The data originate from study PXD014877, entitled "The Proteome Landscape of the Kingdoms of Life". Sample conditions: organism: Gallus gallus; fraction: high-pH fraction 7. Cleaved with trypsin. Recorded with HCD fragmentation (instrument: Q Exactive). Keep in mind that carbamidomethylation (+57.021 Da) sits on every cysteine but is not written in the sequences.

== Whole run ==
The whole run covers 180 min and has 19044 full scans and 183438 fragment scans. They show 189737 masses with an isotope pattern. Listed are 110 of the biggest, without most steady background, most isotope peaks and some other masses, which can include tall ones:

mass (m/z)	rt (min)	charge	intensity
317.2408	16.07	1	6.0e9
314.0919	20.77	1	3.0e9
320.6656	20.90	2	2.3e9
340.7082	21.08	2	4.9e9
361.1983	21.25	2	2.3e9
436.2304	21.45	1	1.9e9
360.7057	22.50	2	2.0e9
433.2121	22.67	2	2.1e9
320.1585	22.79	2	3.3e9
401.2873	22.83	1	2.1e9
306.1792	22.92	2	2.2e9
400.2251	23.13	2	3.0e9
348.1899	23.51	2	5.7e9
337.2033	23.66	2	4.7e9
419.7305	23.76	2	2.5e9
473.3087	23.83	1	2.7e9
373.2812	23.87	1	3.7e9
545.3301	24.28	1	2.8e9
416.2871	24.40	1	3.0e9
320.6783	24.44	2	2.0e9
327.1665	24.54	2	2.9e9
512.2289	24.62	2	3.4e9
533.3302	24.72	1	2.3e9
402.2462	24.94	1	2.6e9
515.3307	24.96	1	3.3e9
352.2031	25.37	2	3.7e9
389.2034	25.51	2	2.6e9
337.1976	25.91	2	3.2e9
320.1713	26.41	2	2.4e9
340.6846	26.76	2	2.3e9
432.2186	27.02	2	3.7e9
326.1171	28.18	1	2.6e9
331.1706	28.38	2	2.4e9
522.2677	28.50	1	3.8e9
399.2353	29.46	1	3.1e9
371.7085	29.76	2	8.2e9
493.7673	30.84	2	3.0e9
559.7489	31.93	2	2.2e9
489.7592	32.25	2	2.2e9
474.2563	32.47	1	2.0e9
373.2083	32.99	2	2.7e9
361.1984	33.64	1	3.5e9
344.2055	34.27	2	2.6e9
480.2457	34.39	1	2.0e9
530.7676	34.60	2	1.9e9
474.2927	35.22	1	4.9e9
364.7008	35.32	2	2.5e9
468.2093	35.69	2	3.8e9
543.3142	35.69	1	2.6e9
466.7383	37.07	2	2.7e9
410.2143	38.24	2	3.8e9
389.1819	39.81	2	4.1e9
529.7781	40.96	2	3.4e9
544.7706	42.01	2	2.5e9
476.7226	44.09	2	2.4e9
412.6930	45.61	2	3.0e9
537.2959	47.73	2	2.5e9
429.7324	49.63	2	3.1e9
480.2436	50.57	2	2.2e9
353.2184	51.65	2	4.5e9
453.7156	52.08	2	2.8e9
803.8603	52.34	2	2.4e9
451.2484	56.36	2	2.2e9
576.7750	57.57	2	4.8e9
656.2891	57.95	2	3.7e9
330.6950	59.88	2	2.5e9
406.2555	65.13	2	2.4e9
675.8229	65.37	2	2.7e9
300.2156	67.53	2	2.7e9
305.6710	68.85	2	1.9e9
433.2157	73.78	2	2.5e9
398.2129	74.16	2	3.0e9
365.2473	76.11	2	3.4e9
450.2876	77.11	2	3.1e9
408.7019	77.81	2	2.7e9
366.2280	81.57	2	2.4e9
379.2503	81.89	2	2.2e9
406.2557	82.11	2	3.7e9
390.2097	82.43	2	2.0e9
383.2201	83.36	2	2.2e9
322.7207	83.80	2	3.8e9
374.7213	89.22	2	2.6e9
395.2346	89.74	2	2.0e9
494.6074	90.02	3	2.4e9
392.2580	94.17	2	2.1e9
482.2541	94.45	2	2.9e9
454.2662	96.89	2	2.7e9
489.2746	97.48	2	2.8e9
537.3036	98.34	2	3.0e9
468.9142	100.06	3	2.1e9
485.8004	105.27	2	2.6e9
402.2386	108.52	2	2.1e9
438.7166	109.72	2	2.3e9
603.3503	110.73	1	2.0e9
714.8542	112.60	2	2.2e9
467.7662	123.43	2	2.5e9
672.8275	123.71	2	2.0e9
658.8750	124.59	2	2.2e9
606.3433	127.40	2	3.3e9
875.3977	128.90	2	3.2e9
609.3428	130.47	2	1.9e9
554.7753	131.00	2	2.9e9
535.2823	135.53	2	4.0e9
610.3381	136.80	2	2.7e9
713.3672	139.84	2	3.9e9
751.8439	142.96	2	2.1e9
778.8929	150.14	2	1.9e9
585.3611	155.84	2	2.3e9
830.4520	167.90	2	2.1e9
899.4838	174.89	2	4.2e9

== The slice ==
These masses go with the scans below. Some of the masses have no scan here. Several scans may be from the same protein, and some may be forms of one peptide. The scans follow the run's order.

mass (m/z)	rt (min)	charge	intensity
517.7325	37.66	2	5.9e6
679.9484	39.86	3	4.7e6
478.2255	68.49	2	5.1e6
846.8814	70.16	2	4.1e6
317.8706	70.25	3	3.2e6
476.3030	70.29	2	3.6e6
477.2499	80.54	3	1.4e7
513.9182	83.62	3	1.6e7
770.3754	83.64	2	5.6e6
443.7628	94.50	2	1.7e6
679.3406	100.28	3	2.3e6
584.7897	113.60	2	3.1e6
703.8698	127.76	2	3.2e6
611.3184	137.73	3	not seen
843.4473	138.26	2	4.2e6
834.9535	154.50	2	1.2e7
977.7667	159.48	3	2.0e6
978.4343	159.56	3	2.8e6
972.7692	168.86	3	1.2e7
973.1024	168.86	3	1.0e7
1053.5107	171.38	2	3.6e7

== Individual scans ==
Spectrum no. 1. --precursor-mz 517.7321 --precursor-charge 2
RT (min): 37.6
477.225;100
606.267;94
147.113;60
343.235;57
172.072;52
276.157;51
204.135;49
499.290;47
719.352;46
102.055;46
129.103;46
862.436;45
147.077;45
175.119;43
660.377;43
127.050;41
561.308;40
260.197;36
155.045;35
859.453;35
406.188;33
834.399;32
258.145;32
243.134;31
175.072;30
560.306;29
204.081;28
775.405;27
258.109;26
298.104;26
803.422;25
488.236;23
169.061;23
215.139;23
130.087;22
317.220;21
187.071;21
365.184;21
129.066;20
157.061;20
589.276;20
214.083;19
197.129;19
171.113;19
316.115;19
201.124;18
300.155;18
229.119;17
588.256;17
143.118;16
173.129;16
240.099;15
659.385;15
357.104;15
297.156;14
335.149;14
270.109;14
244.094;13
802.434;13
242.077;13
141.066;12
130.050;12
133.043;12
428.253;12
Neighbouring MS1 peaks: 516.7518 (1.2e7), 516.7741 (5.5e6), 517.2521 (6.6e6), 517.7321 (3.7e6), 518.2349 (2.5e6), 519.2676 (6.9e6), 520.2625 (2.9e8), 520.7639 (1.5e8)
Assignments:
y1+	175.119
y2+	335.149
y3+	406.188
y4+	477.225
y5+	606.267
y6+	719.352
b2+	187.071
b3+	316.115
y5-H2O+	588.256
b2-H2O+	169.061
b3-H2O+	298.104
a1+	102.055
int GEL	300.155
imm(C(cam))	133.043
Ranking:
1. EGELEAACR, probability 99%
Source protein: tRNA (carboxymethyluridine(34)-5-O)-methyltransferase ALKBH8 (ALKBH8, A0A8V0XHS4)

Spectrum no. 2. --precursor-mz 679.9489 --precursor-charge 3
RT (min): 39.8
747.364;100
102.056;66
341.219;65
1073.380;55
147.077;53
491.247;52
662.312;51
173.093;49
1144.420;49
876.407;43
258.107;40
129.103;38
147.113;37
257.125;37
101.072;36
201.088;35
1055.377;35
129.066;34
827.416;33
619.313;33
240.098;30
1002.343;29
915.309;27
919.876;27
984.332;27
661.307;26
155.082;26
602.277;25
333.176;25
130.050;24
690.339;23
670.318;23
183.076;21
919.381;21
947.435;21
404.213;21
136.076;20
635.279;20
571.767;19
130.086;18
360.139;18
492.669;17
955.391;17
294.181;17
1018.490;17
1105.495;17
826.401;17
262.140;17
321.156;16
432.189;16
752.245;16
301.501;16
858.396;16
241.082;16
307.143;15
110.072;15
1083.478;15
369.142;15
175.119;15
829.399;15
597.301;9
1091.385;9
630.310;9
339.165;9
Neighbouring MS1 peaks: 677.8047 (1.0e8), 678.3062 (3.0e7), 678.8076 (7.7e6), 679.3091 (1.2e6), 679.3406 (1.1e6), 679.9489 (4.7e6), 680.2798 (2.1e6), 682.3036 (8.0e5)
Assignments:
y1+	147.113
y2+	262.140
y3+	333.176
y4+	404.213
y5+	491.247
y6+	619.313
y7+	690.339
y8+	747.364
y9+	876.407
y10+	947.435
y11+	1018.490
y12+	1105.495
y18++	919.381
b2+	201.088
b10+	1091.385
y1-H2O+	129.103
y1-NH3+	130.086
y6-NH3+	602.277
y9-H2O+	858.396
b2-H2O+	183.076
b7-H2O+	752.245
b8-H2O+	915.309
b9-H2O+	1002.343
b10-H2O+	1073.380
b11-H2O+	1144.420
a1+	102.056
a2+	173.093
int GA	129.066
int AEG-H2O	240.098
int GAQ	257.125
int AEG	258.107
imm(Q)	101.072
imm(H)	110.072
imm(Y)	136.076
y18++ isotope	919.876
Ranking:
1. EADSDDHYSAAEGAQSAADK, probability 99%
Source protein: Inositol 1,4,5-trisphosphate receptor (ITPR1, A0A8V0ZJT0)

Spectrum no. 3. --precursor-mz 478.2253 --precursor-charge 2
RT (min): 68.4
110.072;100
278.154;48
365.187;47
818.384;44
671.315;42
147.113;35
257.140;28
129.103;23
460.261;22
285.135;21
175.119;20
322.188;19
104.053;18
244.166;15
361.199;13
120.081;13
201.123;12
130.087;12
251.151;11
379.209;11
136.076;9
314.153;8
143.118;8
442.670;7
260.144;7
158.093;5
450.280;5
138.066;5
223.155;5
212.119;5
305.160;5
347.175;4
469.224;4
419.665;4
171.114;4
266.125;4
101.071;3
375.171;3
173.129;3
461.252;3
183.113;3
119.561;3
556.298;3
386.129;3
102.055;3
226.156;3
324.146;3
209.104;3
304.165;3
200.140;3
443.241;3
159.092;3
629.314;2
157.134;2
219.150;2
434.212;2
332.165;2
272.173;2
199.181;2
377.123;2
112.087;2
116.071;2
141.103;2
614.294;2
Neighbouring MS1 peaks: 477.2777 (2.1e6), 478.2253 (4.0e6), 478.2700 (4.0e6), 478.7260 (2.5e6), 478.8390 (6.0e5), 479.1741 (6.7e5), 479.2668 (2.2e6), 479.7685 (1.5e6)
Assignments:
y1+	175.119
y2+	322.188
y4+	614.294
y5+	671.315
y6+	818.384
b2+	285.135
y1-NH3+	158.093
y2-NH3+	305.160
b3-H2O+	324.146
a2+	257.140
p-H2O++	469.224
imm(E)	102.055
imm(H)	110.072
imm(R-NH3)	112.087
imm(F)	120.081
imm(Y)	136.076
Ranking:
1. HFGYEFR, probability 99%
Source protein: tRNA (carboxymethyluridine(34)-5-O)-methyltransferase ALKBH8 (ALKBH8, A0A8V0XHS4)

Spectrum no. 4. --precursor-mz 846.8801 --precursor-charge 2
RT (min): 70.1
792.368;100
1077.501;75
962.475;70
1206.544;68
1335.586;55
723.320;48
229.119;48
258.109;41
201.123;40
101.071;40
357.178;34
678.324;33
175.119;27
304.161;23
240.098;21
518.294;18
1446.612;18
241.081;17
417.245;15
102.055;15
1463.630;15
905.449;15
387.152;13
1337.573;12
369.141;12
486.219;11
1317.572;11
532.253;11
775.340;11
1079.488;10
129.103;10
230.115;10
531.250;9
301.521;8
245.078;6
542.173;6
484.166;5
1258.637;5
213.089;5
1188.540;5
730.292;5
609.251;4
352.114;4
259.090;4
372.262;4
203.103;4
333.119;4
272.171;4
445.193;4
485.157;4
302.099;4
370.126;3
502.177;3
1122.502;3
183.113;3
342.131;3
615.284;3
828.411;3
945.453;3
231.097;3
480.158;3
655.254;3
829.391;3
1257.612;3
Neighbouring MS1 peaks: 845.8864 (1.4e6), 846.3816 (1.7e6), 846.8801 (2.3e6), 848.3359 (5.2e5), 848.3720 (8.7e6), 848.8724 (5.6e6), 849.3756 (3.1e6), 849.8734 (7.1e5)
Assignments:
y1+	175.119
y2+	304.161
y3+	417.245
y4+	518.294
y5+	678.324
y6+	792.368
y7+	905.449
y8+	962.475
y9+	1077.501
y10+	1206.544
y11+	1335.586
b2+	229.119
b3+	357.178
b4+	486.219
b6+	730.292
y6-NH3+	775.340
y8-NH3+	945.453
y10-H2O+	1188.540
y11-H2O+	1317.572
y12-NH3+	1446.612
y12-H2O++	723.320
a2+	201.123
int EQ-CO	230.115
int EE-CO	231.097
int EQ-H2O	240.098
int EE-H2O	241.081
int ED	245.078
int EQ	258.109
int EE	259.090
int EDG	302.099
int EQE-H2O	369.141
int EQE	387.152
int QEED	502.177
imm(Q)	101.071
imm(E)	102.055
Ranking:
1. VEQEEDGINCTLER isolated at M+1, probability 99%
Source protein: Zinc finger BED-type containing 4 (ZBED4, A0A8V0Y3W0)

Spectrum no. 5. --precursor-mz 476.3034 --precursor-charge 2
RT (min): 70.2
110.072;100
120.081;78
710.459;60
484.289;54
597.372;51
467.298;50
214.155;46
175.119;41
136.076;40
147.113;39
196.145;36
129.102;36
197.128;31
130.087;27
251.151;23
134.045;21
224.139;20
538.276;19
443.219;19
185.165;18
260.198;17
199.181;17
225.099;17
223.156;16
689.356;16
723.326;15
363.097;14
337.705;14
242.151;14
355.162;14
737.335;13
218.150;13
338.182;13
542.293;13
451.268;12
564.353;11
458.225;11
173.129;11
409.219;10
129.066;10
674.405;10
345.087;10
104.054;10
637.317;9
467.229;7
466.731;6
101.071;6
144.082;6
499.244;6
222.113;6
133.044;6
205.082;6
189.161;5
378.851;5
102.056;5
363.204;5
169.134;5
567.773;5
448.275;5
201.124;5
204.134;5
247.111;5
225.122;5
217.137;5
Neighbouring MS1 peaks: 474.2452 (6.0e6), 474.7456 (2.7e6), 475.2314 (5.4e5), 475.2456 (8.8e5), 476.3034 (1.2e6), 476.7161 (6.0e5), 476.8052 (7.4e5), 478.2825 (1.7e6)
Assignments:
y1+	147.113
y2+	260.198
y4+	484.289
y5+	597.372
y6+	710.459
b2+	242.151
y1-H2O+	129.102
y1-NH3+	130.087
b2-H2O+	224.139
b2-NH3+	225.122
b6-H2O+	674.405
b6-H2O++	337.705
a1+	101.071
a2+	214.155
p-H2O++	467.298
int IS-CO	173.129
int IS	201.124
int HL-CO	223.156
int SH	225.099
int HL	251.151
int ISH	338.182
int IISH	451.268
imm(H)	110.072
Ranking:
1. QIIISHLK, probability 98%
Source protein: Zinc finger BED-type containing 4 (ZBED4, A0A8V0Y3W0)

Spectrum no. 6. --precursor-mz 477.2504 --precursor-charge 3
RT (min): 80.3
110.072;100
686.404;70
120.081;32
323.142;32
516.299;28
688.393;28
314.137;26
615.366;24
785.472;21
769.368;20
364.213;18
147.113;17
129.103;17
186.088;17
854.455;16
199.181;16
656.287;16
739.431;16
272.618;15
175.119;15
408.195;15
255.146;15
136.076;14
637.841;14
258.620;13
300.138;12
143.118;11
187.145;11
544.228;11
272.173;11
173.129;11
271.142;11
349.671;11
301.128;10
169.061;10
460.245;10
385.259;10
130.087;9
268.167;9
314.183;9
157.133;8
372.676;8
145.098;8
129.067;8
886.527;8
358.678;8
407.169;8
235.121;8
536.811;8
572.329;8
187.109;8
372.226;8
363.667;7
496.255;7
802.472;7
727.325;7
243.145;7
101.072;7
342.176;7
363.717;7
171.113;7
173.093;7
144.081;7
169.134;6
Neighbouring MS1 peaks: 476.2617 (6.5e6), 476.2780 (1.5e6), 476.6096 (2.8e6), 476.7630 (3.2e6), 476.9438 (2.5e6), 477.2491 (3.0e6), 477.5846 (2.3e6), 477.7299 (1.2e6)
Assignments:
y1+	175.119
y2+	272.173
y3+	385.259
y4+	516.299
y5+	615.366
y6+	686.404
y7+	785.472
y8+	886.527
b2+	235.121
b4+	407.169
b5+	544.228
b5++	272.618
b6++	323.142
b7++	372.676
b8++	408.195
y2-NH3+	255.146
y12-H2O++	637.841
b6-H2O++	314.137
b7-H2O++	363.667
int VA-CO	143.118
int VA	171.113
imm(H)	110.072
Ranking:
1. HPDGHTVAVMLPR, probability 99%
Source protein: tRNA (carboxymethyluridine(34)-5-O)-methyltransferase ALKBH8 (ALKBH8, A0A8V0XHS4)

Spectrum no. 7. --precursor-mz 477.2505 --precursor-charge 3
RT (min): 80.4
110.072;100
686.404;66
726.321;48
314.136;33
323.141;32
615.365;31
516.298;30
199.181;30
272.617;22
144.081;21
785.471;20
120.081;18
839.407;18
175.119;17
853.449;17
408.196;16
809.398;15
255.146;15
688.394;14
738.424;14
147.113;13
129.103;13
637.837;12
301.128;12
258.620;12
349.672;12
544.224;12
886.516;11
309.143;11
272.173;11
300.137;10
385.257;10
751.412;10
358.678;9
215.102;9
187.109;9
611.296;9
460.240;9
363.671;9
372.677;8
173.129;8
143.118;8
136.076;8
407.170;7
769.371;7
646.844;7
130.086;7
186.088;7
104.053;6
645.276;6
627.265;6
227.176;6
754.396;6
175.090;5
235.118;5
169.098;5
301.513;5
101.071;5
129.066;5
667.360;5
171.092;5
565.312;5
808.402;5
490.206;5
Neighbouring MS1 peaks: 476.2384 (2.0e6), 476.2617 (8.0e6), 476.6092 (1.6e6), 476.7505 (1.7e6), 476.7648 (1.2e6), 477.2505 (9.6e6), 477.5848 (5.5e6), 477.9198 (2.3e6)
The same precursor as scan 6 and at about the same time. Shared peaks include scan 6's y1+, y2+, y3+, y4+, y5+, y6+, y7+ and y8+.
Assignments:
y1+	175.119
y2+	272.173
y3+	385.257
y4+	516.298
y5+	615.365
y6+	686.404
y7+	785.471
y8+	886.516
y12++	646.844
b2+	235.118
b4+	407.170
b5+	544.224
b5++	272.617
b6+	645.276
b6++	323.141
b7++	372.677
b8++	408.196
y2-NH3+	255.146
y12-H2O++	637.837
b6-H2O+	627.265
b6-H2O++	314.136
b7-H2O++	363.671
imm(M)	104.053
imm(H)	110.072
Ranking:
1. HPDGHTVAVMLPR, probability 99%
Source protein: tRNA (carboxymethyluridine(34)-5-O)-methyltransferase ALKBH8 (ALKBH8, A0A8V0XHS4)

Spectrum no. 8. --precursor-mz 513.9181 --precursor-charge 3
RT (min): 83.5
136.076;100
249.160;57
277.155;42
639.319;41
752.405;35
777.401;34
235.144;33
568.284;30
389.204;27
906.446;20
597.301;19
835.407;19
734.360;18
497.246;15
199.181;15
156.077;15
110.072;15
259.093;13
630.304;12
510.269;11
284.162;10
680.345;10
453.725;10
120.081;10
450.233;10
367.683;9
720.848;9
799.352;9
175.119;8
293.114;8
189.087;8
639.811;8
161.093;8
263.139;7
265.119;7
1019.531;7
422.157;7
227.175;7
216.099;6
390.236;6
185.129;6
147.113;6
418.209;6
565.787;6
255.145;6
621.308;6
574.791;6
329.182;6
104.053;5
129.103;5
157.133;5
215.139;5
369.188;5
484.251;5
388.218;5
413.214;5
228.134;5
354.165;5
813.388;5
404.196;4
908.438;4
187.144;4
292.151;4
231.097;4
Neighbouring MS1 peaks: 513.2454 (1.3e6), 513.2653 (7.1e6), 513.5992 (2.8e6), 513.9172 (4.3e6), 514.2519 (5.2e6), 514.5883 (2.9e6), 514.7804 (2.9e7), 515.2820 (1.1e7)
Assignments:
y1+	175.119
y4+	450.233
y5+	597.301
y6+	734.360
y6++	367.683
y7+	835.407
y7++	418.209
y8+	906.446
y8++	453.725
y9+	1019.531
y9++	510.269
y10++	574.791
y11++	639.319
y12++	720.848
b2+	263.139
y10-H2O++	565.787
y11-H2O++	630.304
a2+	235.144
int IA-CO	157.133
int ST-CO	161.093
int IA	185.129
int ST	189.087
int EE-CO	231.097
int EE	259.093
int YE-CO	265.119
int YE	293.114
int YEE	422.157
imm(H)	110.072
imm(F)	120.081
imm(Y)	136.076
Ranking:
1. VYEEIATHFSSTR, probability 99%
Source protein: tRNA (carboxymethyluridine(34)-5-O)-methyltransferase ALKBH8 (ALKBH8, A0A8V0XHS4)

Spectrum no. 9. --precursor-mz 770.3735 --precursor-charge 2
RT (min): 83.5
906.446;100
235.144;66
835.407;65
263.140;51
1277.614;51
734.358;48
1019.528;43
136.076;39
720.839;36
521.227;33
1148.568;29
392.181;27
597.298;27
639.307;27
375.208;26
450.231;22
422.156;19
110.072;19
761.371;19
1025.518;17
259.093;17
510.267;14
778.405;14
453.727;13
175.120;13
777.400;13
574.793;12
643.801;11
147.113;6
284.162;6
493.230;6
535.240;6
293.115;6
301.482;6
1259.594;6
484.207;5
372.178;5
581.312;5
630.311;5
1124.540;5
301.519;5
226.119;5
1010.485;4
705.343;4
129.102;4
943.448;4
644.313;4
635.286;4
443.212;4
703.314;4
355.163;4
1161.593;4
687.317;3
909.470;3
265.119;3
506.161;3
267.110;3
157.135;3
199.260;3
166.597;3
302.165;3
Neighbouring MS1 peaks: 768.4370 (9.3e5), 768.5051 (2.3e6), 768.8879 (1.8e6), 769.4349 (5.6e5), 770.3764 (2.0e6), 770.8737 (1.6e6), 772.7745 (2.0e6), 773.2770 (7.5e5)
Same neutral mass as scan 8, in a different charge state and at about the same time. Shared peaks include scan 8's y7+, y8+, y8++, y9+, y9++, y10++, y11++ and y12++.
Assignments:
y1+	175.120
y4+	450.231
y5+	597.298
y6+	734.358
y7+	835.407
y8+	906.446
y8++	453.727
y9+	1019.528
y9++	510.267
y10+	1148.568
y10++	574.793
y11+	1277.614
y11++	639.307
y12++	720.839
b2+	263.140
b3+	392.181
b4+	521.227
b6+	705.343
b8+	943.448
y11-H2O+	1259.594
y11-H2O++	630.311
a2+	235.144
a4+	493.230
p-H2O++	761.371
int EE	259.093
int YE-CO	265.119
int YE	293.115
int EEI	372.178
int YEE	422.156
int EEIA	443.212
int YEEI	535.240
imm(H)	110.072
imm(Y)	136.076
Ranking:
1. VYEEIATHFSSTR, probability 99%
Source protein: tRNA (carboxymethyluridine(34)-5-O)-methyltransferase ALKBH8 (ALKBH8, A0A8V0XHS4)

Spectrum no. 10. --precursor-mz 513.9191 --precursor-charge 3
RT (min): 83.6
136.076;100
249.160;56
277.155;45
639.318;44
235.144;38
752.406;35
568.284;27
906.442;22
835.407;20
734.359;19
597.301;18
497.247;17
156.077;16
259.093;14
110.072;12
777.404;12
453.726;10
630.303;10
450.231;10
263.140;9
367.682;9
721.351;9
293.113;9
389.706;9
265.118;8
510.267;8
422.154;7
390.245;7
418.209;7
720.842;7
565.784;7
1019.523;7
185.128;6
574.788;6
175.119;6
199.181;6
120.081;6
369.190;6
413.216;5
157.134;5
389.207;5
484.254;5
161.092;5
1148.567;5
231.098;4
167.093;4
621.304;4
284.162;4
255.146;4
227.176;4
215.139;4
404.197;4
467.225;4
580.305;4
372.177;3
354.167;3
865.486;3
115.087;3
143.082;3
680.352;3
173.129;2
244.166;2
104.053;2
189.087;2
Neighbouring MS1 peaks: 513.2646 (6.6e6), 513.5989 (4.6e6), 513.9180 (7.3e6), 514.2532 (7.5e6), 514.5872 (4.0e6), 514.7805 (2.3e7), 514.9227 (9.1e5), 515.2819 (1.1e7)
Same precursor as scan 8 and at about the same time. The peaks in common include that scan's y7+, y7++, y8+, y8++, y9+, y9++, y10++ and y12++.
Assignments:
y1+	175.119
y4+	450.231
y5+	597.301
y6+	734.359
y6++	367.682
y7+	835.407
y7++	418.209
y8+	906.442
y8++	453.726
y9+	1019.523
y9++	510.267
y10+	1148.567
y10++	574.788
y12++	720.842
b2+	263.140
y10-H2O++	565.784
y11-H2O++	630.303
a2+	235.144
int IA-CO	157.134
int ST-CO	161.092
int IA	185.128
int ST	189.087
int EE-CO	231.098
int EE	259.093
int YE-CO	265.118
int YE	293.113
int EEI-H2O	354.167
int EEI	372.177
int YEE	422.154
imm(H)	110.072
imm(F)	120.081
imm(Y)	136.076
Ranking:
1. VYEEIATHFSSTR, probability 99%
Source protein: tRNA (carboxymethyluridine(34)-5-O)-methyltransferase ALKBH8 (ALKBH8, A0A8V0XHS4)

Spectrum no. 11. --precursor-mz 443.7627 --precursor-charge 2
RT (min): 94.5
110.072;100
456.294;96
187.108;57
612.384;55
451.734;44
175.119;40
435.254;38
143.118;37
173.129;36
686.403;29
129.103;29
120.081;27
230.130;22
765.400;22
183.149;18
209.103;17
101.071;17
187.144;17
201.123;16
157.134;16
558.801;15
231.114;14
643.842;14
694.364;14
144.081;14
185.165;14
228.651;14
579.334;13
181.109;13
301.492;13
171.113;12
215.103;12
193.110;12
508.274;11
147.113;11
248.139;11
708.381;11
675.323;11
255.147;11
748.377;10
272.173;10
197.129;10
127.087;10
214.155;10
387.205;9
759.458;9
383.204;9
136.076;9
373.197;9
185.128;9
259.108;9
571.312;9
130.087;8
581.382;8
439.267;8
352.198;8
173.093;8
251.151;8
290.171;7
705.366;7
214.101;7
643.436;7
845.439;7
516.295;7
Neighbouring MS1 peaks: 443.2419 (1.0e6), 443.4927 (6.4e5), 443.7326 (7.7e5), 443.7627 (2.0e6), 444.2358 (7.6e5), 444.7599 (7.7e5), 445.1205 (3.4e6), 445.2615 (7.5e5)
Assignments:
y1+	175.119
y2+	272.173
y4+	516.295
y6+	686.403
b2+	201.123
y2-NH3+	255.147
a2+	173.129
p-NH3++	435.254
Ranking:
1. TVAVMLPR, probability 40%
2. TVGATALPR isolated at M+1, probability 5%
Different peptides fit this precursor.
Source protein: tRNA (carboxymethyluridine(34)-5-O)-methyltransferase ALKBH8 (ALKBH8, A0A8V0XHS4), if the peptide is right

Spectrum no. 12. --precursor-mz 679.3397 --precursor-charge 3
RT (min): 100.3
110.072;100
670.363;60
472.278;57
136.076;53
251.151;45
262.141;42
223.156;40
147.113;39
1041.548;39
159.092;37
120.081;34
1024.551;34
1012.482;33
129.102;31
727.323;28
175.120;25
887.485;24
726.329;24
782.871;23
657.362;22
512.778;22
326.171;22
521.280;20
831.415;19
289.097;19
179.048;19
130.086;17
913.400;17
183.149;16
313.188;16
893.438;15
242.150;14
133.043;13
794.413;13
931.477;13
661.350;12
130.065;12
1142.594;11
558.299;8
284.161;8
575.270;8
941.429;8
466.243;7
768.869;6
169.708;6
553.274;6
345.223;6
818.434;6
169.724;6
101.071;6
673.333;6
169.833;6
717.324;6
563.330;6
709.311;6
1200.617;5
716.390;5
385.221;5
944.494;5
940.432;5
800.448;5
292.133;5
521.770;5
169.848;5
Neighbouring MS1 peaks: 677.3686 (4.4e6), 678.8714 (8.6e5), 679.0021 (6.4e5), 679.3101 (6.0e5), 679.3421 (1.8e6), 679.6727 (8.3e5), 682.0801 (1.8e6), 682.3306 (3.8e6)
Assignments:
y1+	147.113
y2+	262.141
y4+	472.278
y7+	800.448
y8+	887.485
y9+	1024.551
y9++	512.778
y15++	893.438
b2+	251.151
b6+	727.323
b7+	913.400
b8+	1012.482
b9++	575.270
b12++	726.329
b13++	782.871
y1-H2O+	129.102
y1-NH3+	130.086
b6-H2O+	709.311
b12-H2O++	717.324
a2+	223.156
p-H2O+++	673.333
int PID	326.171
imm(H)	110.072
imm(C(cam))	133.043
imm(W)	159.092
Ranking:
1. HLCTNTWVHSTNIPIDK, probability 99%
Source protein: Inositol 1,4,5-trisphosphate receptor (ITPR1, A0A8V0ZJT0)

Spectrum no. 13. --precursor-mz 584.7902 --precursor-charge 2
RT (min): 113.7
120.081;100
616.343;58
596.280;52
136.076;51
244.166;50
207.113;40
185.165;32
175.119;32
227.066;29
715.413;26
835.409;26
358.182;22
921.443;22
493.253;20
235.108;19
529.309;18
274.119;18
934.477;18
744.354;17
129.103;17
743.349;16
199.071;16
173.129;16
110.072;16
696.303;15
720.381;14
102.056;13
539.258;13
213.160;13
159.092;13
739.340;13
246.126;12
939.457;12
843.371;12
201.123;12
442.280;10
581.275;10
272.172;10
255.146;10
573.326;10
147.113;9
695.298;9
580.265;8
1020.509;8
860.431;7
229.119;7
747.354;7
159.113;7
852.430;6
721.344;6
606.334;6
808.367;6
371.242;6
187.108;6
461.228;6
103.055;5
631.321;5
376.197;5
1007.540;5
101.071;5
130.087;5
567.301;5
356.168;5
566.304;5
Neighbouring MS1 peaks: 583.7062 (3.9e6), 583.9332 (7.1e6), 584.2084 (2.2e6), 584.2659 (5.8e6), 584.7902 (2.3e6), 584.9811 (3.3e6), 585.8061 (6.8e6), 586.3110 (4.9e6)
Assignments:
y1+	175.119
y4+	493.253
y5+	606.334
y6+	720.381
y7+	835.409
y8+	934.477
b2+	235.108
a2+	207.113
imm(F)	120.081
Ranking:
1. SFVDNIGFNR, probability 99%
Source protein: Zinc finger BED-type containing 4 (ZBED4, A0A8V0Y3W0)

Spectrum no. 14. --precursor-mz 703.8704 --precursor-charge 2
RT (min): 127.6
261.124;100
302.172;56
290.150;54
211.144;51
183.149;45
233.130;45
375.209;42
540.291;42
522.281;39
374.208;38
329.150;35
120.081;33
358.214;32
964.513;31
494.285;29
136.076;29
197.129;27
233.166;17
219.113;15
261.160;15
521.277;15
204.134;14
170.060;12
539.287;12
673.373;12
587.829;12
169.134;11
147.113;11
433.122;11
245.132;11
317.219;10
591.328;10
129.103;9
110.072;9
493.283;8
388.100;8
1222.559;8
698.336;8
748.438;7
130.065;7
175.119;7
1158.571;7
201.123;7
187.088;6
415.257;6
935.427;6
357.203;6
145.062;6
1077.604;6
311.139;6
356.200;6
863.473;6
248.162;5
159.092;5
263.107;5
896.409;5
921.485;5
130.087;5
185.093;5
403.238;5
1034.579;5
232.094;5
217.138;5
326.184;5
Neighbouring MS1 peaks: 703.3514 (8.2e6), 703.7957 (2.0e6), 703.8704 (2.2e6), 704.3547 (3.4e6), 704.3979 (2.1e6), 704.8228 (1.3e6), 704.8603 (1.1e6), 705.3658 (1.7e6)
Assignments:
y1+	147.113
y2+	204.134
y3+	317.219
y7+	748.438
y8+	863.473
y9+	964.513
y10+	1077.604
y11++	587.829
b2+	145.062
b3+	232.094
b4+	329.150
y1-H2O+	129.103
y1-NH3+	130.087
b4-H2O+	311.139
imm(F)	120.081
Ranking:
1. SGSPITDGNFILGK isolated at M+1, probability 99%
Source protein: Zinc finger BED-type containing 4 (ZBED4, A0A8V0Y3W0)

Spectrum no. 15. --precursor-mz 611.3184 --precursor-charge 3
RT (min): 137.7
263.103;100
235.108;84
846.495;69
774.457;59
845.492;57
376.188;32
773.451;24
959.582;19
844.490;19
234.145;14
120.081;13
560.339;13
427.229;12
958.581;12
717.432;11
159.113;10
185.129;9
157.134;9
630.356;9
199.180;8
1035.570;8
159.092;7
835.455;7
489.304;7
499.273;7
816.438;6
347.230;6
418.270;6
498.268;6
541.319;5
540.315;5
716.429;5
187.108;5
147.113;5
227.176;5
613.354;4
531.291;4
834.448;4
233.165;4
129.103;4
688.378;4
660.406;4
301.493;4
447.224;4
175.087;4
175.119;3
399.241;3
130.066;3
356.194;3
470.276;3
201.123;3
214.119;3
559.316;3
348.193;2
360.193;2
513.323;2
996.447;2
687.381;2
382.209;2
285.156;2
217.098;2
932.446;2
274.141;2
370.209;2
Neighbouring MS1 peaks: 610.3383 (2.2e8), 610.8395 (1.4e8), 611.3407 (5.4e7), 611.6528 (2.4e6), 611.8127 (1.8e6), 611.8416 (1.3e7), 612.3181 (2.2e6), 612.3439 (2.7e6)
Assignments:
y1+	175.119
b2+	185.129
b4+	370.209
b5+	427.229
b6+	540.315
a2+	157.134
Ranking:
1. IANAGLGNGMSRHQLHR, probability 55%
Source protein: tRNA (carboxymethyluridine(34)-5-O)-methyltransferase ALKBH8 (ALKBH8, A0A8V0XHS4), if the peptide is right

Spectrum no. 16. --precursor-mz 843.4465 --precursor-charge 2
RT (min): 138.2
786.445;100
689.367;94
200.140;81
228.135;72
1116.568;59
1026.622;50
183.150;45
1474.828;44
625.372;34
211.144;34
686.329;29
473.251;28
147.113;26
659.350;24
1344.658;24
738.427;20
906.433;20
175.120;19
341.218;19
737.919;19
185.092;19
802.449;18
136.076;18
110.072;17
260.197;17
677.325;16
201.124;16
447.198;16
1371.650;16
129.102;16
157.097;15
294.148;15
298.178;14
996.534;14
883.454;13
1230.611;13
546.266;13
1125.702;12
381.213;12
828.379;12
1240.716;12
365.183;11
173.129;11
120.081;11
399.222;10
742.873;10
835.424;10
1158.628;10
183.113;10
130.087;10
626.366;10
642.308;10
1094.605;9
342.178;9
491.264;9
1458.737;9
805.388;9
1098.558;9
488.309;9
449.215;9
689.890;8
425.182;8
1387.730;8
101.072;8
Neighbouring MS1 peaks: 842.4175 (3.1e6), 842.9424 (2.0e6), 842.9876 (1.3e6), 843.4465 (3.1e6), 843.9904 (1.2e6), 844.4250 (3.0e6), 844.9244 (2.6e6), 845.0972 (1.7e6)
Assignments:
y1+	147.113
y2+	294.148
y3+	365.183
y6+	689.367
y7+	802.449
y10+	1158.628
y12+	1387.730
b2+	185.092
b3+	298.178
b4+	399.222
b6+	642.308
b8+	883.454
b9+	996.534
y1-H2O+	129.102
y1-NH3+	130.087
y6-CH4SO+	625.372
b4-H2O+	381.213
a2+	157.097
imm(Q)	101.072
Ranking:
1. SPLTQDQLIPNLAM[Oxidation]K isolated at M+1, probability 90%
Source protein: E3 ubiquitin-protein ligase CHIP (STUB1, Q5ZHY5)

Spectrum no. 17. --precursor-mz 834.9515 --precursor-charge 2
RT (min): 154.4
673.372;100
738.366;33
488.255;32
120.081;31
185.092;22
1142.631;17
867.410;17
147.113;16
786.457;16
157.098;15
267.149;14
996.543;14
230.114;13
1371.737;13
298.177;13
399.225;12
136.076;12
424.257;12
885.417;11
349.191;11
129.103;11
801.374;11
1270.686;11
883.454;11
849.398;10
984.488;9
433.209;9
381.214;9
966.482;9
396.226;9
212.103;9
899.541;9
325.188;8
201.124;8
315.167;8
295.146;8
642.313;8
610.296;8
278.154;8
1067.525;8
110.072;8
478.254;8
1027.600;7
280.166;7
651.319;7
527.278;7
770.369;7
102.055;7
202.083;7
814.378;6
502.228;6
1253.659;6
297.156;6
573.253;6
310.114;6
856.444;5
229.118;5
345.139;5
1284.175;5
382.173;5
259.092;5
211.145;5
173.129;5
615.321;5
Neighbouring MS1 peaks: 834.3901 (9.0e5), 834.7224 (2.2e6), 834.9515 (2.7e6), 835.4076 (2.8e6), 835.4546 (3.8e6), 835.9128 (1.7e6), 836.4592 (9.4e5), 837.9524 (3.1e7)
Assignments:
y1+	147.113
y2+	278.154
y3+	349.191
y6+	673.372
y7+	786.457
y8+	899.541
y9+	1027.600
y10+	1142.631
y11+	1270.686
y12+	1371.737
b2+	185.092
b3+	298.177
b4+	399.225
b6+	642.313
b7+	770.369
b8+	883.454
b9+	996.543
y1-H2O+	129.103
y11-NH3+	1253.659
b3-H2O+	280.166
b4-H2O+	381.214
a2+	157.098
int PL	211.145
int PN	212.103
int TQ	230.114
int IPN	325.188
int TQD	345.139
int PNLA	396.226
Ranking:
1. SPLTQDQLIPNLAMK, probability 99%
Source protein: E3 ubiquitin-protein ligase CHIP (STUB1, Q5ZHY5)
Probable second peptide in the scan: FFSPTYAFAGSEETVEPYTTEK (3+), giving b2+ 295.146, y4+ 478.254, y6+ 738.366, b7+ 814.378, y7+ 867.410, y8+ 966.482, y9+ 1067.525

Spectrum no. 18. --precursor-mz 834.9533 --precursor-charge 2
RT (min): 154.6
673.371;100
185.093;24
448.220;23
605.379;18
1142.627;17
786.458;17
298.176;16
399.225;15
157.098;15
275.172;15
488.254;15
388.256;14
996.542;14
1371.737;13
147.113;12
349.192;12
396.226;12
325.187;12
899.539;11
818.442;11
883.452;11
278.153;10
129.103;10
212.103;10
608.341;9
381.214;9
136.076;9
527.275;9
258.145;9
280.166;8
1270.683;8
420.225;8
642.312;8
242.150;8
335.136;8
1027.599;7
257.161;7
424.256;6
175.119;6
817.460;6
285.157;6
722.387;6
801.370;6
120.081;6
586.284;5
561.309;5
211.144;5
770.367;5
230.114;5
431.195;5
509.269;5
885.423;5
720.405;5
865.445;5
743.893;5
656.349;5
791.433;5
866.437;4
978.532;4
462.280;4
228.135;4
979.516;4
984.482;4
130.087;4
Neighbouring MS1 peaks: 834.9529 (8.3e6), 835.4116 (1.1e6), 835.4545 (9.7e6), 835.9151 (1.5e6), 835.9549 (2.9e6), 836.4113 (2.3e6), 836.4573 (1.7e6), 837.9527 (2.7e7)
The same precursor as scan 17 and at about the same time. Recurring here: that scan's y3+, y6+, y7+, y8+, y9+, y10+, y11+ and y12+.
Assignments:
y1+	147.113
y2+	278.153
y3+	349.192
y4+	462.280
y6+	673.371
y7+	786.458
y8+	899.539
y9+	1027.599
y10+	1142.627
y11+	1270.683
y12+	1371.737
y14++	791.433
b2+	185.093
b3+	298.176
b4+	399.225
b6+	642.312
b7+	770.367
b8+	883.452
b9+	996.542
y1-H2O+	129.103
y1-NH3+	130.087
y6-NH3+	656.349
b3-H2O+	280.166
b4-H2O+	381.214
b5-H2O+	509.269
b8-H2O+	865.445
b8-NH3+	866.437
b9-H2O+	978.532
b9-NH3+	979.516
a2+	157.098
int PL	211.144
int PN	212.103
int NL	228.135
int TQ	230.114
int QL	242.150
int IPN	325.187
int PNLA	396.226
Ranking:
1. SPLTQDQLIPNLAMK, probability 99%
Source protein: E3 ubiquitin-protein ligase CHIP (STUB1, Q5ZHY5)

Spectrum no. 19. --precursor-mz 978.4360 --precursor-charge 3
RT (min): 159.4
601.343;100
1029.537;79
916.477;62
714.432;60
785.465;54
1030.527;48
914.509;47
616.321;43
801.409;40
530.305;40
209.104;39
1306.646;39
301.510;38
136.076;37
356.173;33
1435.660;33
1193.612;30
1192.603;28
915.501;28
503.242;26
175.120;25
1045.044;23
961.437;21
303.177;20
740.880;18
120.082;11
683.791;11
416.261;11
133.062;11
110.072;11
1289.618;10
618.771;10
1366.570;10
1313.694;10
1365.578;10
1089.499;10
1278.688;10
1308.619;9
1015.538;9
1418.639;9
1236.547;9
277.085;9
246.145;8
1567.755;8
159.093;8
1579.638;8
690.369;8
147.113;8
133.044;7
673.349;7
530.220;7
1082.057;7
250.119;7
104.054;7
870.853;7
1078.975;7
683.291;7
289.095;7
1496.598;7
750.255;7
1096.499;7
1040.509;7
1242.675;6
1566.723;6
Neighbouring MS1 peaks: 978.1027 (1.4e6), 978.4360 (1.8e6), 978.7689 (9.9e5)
Assignments:
y1+	175.120
y2+	303.177
y3+	416.261
y4+	530.305
y5+	601.343
y6+	714.432
y7+	785.465
y8+	914.509
y9+	1029.537
y10+	1192.603
y11+	1306.646
y13+	1566.723
b2+	209.104
b3+	356.173
b4+	503.242
b5+	616.321
b6+	673.349
b7+	801.409
b8+	961.437
b9+	1089.499
b10++	618.771
b11+	1365.578
b11++	683.291
y11-NH3+	1289.618
int M[Oxidation]E	277.085
imm(M)	104.054
imm(H)	110.072
imm(F)	120.082
imm(C(cam))	133.044
imm(Y)	136.076
b11++ isotope	683.791
y10+ isotope	1193.612
b11+ isotope	1366.570
Ranking:
1. AHFFLGQCQM[Oxidation]EMENYDEAIANLQR isolated at M+2, probability 99%
Source protein: E3 ubiquitin-protein ligase CHIP (STUB1, Q5ZHY5)

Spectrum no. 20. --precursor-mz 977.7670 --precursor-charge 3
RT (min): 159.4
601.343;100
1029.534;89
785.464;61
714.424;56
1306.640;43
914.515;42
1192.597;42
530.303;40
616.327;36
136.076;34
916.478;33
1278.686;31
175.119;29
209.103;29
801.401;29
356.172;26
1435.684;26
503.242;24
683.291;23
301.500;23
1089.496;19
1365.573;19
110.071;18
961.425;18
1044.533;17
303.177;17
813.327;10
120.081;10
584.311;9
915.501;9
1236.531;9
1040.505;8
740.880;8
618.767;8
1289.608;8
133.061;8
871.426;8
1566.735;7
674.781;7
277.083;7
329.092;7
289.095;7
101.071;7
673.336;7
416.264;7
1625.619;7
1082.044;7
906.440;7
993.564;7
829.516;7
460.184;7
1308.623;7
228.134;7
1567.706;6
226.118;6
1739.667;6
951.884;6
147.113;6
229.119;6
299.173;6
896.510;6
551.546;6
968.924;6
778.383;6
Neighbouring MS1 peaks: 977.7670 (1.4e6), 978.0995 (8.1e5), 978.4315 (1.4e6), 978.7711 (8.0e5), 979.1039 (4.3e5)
Assignments:
y1+	175.119
y2+	303.177
y3+	416.264
y4+	530.303
y5+	601.343
y6+	714.424
y7+	785.464
y8+	914.515
y9+	1029.534
y10+	1192.597
y11+	1306.640
y12+	1435.684
y13+	1566.735
b2+	209.103
b3+	356.172
b4+	503.242
b5+	616.327
b7+	801.401
b9+	1089.496
b10+	1236.531
b10++	618.767
b11+	1365.573
b11++	683.291
b13++	813.327
b15++	951.884
y5-NH3+	584.311
y11-NH3+	1289.608
b11-NH3++	674.781
int NL	228.134
int M[Oxidation]E	277.083
int QC	289.095
int LGQ	299.173
imm(Q)	101.071
imm(H)	110.071
imm(F)	120.081
imm(Y)	136.076
Ranking:
1. AHFFLGQCQM[Oxidation]EMENYDEAIANLQR, probability 99%
Source protein: E3 ubiquitin-protein ligase CHIP (STUB1, Q5ZHY5)

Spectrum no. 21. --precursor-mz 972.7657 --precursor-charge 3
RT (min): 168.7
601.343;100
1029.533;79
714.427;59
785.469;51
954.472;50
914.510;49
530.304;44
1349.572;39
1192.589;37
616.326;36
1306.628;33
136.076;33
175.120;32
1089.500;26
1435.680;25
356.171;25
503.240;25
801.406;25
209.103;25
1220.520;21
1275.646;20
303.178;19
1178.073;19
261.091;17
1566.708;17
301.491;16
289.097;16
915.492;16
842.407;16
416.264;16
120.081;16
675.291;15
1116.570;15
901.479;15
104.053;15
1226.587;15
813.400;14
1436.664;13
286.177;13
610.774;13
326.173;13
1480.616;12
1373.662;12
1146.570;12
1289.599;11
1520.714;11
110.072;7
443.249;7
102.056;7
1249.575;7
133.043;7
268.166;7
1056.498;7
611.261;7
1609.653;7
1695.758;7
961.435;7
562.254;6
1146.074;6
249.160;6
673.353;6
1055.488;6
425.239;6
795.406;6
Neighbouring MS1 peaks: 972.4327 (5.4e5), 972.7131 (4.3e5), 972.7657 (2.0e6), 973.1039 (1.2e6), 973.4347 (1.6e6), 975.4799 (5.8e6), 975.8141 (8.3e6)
Assignments:
y1+	175.120
y2+	303.178
y3+	416.264
y4+	530.304
y5+	601.343
y6+	714.427
y7+	785.469
y8+	914.510
y9+	1029.533
y10+	1192.589
y11+	1306.628
y12+	1435.680
y13+	1566.708
y14+	1695.758
b2+	209.103
b3+	356.171
b4+	503.240
b5+	616.326
b6+	673.353
b7+	801.406
b8+	961.435
b9+	1089.500
b10+	1220.520
b10++	610.774
b11+	1349.572
b11++	675.291
b12+	1480.616
b13+	1609.653
y11-NH3+	1289.599
int ME	261.091
int QC	289.097
imm(E)	102.056
imm(M)	104.053
imm(H)	110.072
imm(F)	120.081
imm(C(cam))	133.043
imm(Y)	136.076
Ranking:
1. AHFFLGQCQMEMENYDEAIANLQR isolated at M+1, probability 99%
Source protein: E3 ubiquitin-protein ligase CHIP (STUB1, Q5ZHY5)

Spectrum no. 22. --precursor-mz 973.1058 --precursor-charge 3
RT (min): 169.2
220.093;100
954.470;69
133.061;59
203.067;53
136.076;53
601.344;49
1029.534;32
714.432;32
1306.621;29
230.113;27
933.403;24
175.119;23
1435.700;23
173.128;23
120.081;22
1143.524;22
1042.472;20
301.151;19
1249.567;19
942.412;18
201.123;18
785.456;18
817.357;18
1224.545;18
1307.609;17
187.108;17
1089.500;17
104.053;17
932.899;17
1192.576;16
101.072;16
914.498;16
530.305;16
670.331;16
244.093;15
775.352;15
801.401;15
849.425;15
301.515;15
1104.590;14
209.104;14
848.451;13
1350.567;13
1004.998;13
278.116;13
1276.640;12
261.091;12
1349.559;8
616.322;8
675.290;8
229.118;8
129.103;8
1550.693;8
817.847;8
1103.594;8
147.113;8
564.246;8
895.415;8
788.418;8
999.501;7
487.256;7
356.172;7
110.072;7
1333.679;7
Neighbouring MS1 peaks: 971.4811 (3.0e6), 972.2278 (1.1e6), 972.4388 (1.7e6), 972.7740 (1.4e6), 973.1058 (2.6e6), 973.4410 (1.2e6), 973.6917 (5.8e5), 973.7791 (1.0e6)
Assignments:
y1+	175.119
y4+	530.305
y5+	601.344
y6+	714.432
y7+	785.456
y8+	914.498
y9+	1029.534
y10+	1192.576
y11+	1306.621
y12+	1435.700
b2+	209.104
b3+	356.172
b5+	616.322
b7+	801.401
b9+	1089.500
b11+	1349.559
b11++	675.290
y13-NH3++	775.352
imm(Q)	101.072
imm(M)	104.053
imm(H)	110.072
imm(F)	120.081
imm(Y)	136.076
b11+ isotope	1350.567
Ranking:
1. AHFFLGQCQMEMENYDEAIANLQR isolated at M+2, probability 98%
Source protein: E3 ubiquitin-protein ligase CHIP (STUB1, Q5ZHY5)

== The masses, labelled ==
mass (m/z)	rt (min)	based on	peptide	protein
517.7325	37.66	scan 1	EGELEAACR	ALKBH8
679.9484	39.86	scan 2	EADSDDHYSAAEGAQSAADK	ITPR1
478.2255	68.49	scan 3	HFGYEFR	ALKBH8
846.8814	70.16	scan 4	VEQEEDGINCTLER isolated at M+1	ZBED4
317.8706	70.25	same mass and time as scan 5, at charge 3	QIIISHLK	ZBED4
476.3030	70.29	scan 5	QIIISHLK	ZBED4
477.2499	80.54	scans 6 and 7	HPDGHTVAVMLPR	ALKBH8
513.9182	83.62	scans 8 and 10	VYEEIATHFSSTR	ALKBH8
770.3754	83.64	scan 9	VYEEIATHFSSTR	ALKBH8
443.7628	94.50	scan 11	TVAVMLPR (only a guess)	ALKBH8, if the peptide is right
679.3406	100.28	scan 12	HLCTNTWVHSTNIPIDK	ITPR1
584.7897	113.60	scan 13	SFVDNIGFNR	ZBED4
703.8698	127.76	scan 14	SGSPITDGNFILGK isolated at M+1	ZBED4
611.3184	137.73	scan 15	IANAGLGNGMSRHQLHR (uncertain)	ALKBH8, if the peptide is right
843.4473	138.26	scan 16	SPLTQDQLIPNLAM[Oxidation]K isolated at M+1	STUB1
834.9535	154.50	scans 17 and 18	SPLTQDQLIPNLAMK	STUB1
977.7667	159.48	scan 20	AHFFLGQCQM[Oxidation]EMENYDEAIANLQR	STUB1
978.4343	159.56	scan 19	AHFFLGQCQM[Oxidation]EMENYDEAIANLQR isolated at M+2	STUB1
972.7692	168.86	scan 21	AHFFLGQCQMEMENYDEAIANLQR isolated at M+1	STUB1
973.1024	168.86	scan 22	AHFFLGQCQMEMENYDEAIANLQR isolated at M+2	STUB1
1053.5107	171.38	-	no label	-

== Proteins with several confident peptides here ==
- Scans 1, 3, 6, 7, 8, 9 and 10: 4 peptides of tRNA (carboxymethyluridine(34)-5-O)-methyltransferase ALKBH8 (ALKBH8, A0A8V0XHS4). These scans cover residues 230-236, 316-328, 434-446 and 691-699 of its 723 residues. Scans 11 and 15 may belong here too.
- Scans 2 and 12: 2 peptides of Inositol 1,4,5-trisphosphate receptor (ITPR1, A0A8V0ZJT0). These scans cover residues 420-436 and 1959-1978 of its 2779 residues.
- Scans 4, 5, 13 and 14: 4 peptides of Zinc finger BED-type containing 4 (ZBED4, A0A8V0Y3W0). These scans cover residues 6-19, 25-38, 670-679 and 710-717 of its 1171 residues.
- Scans 16, 17, 18, 19, 20, 21 and 22: 2 peptides of E3 ubiquitin-protein ligase CHIP (STUB1, Q5ZHY5). These scans cover residues 106-129 and 284-298 of its 314 residues.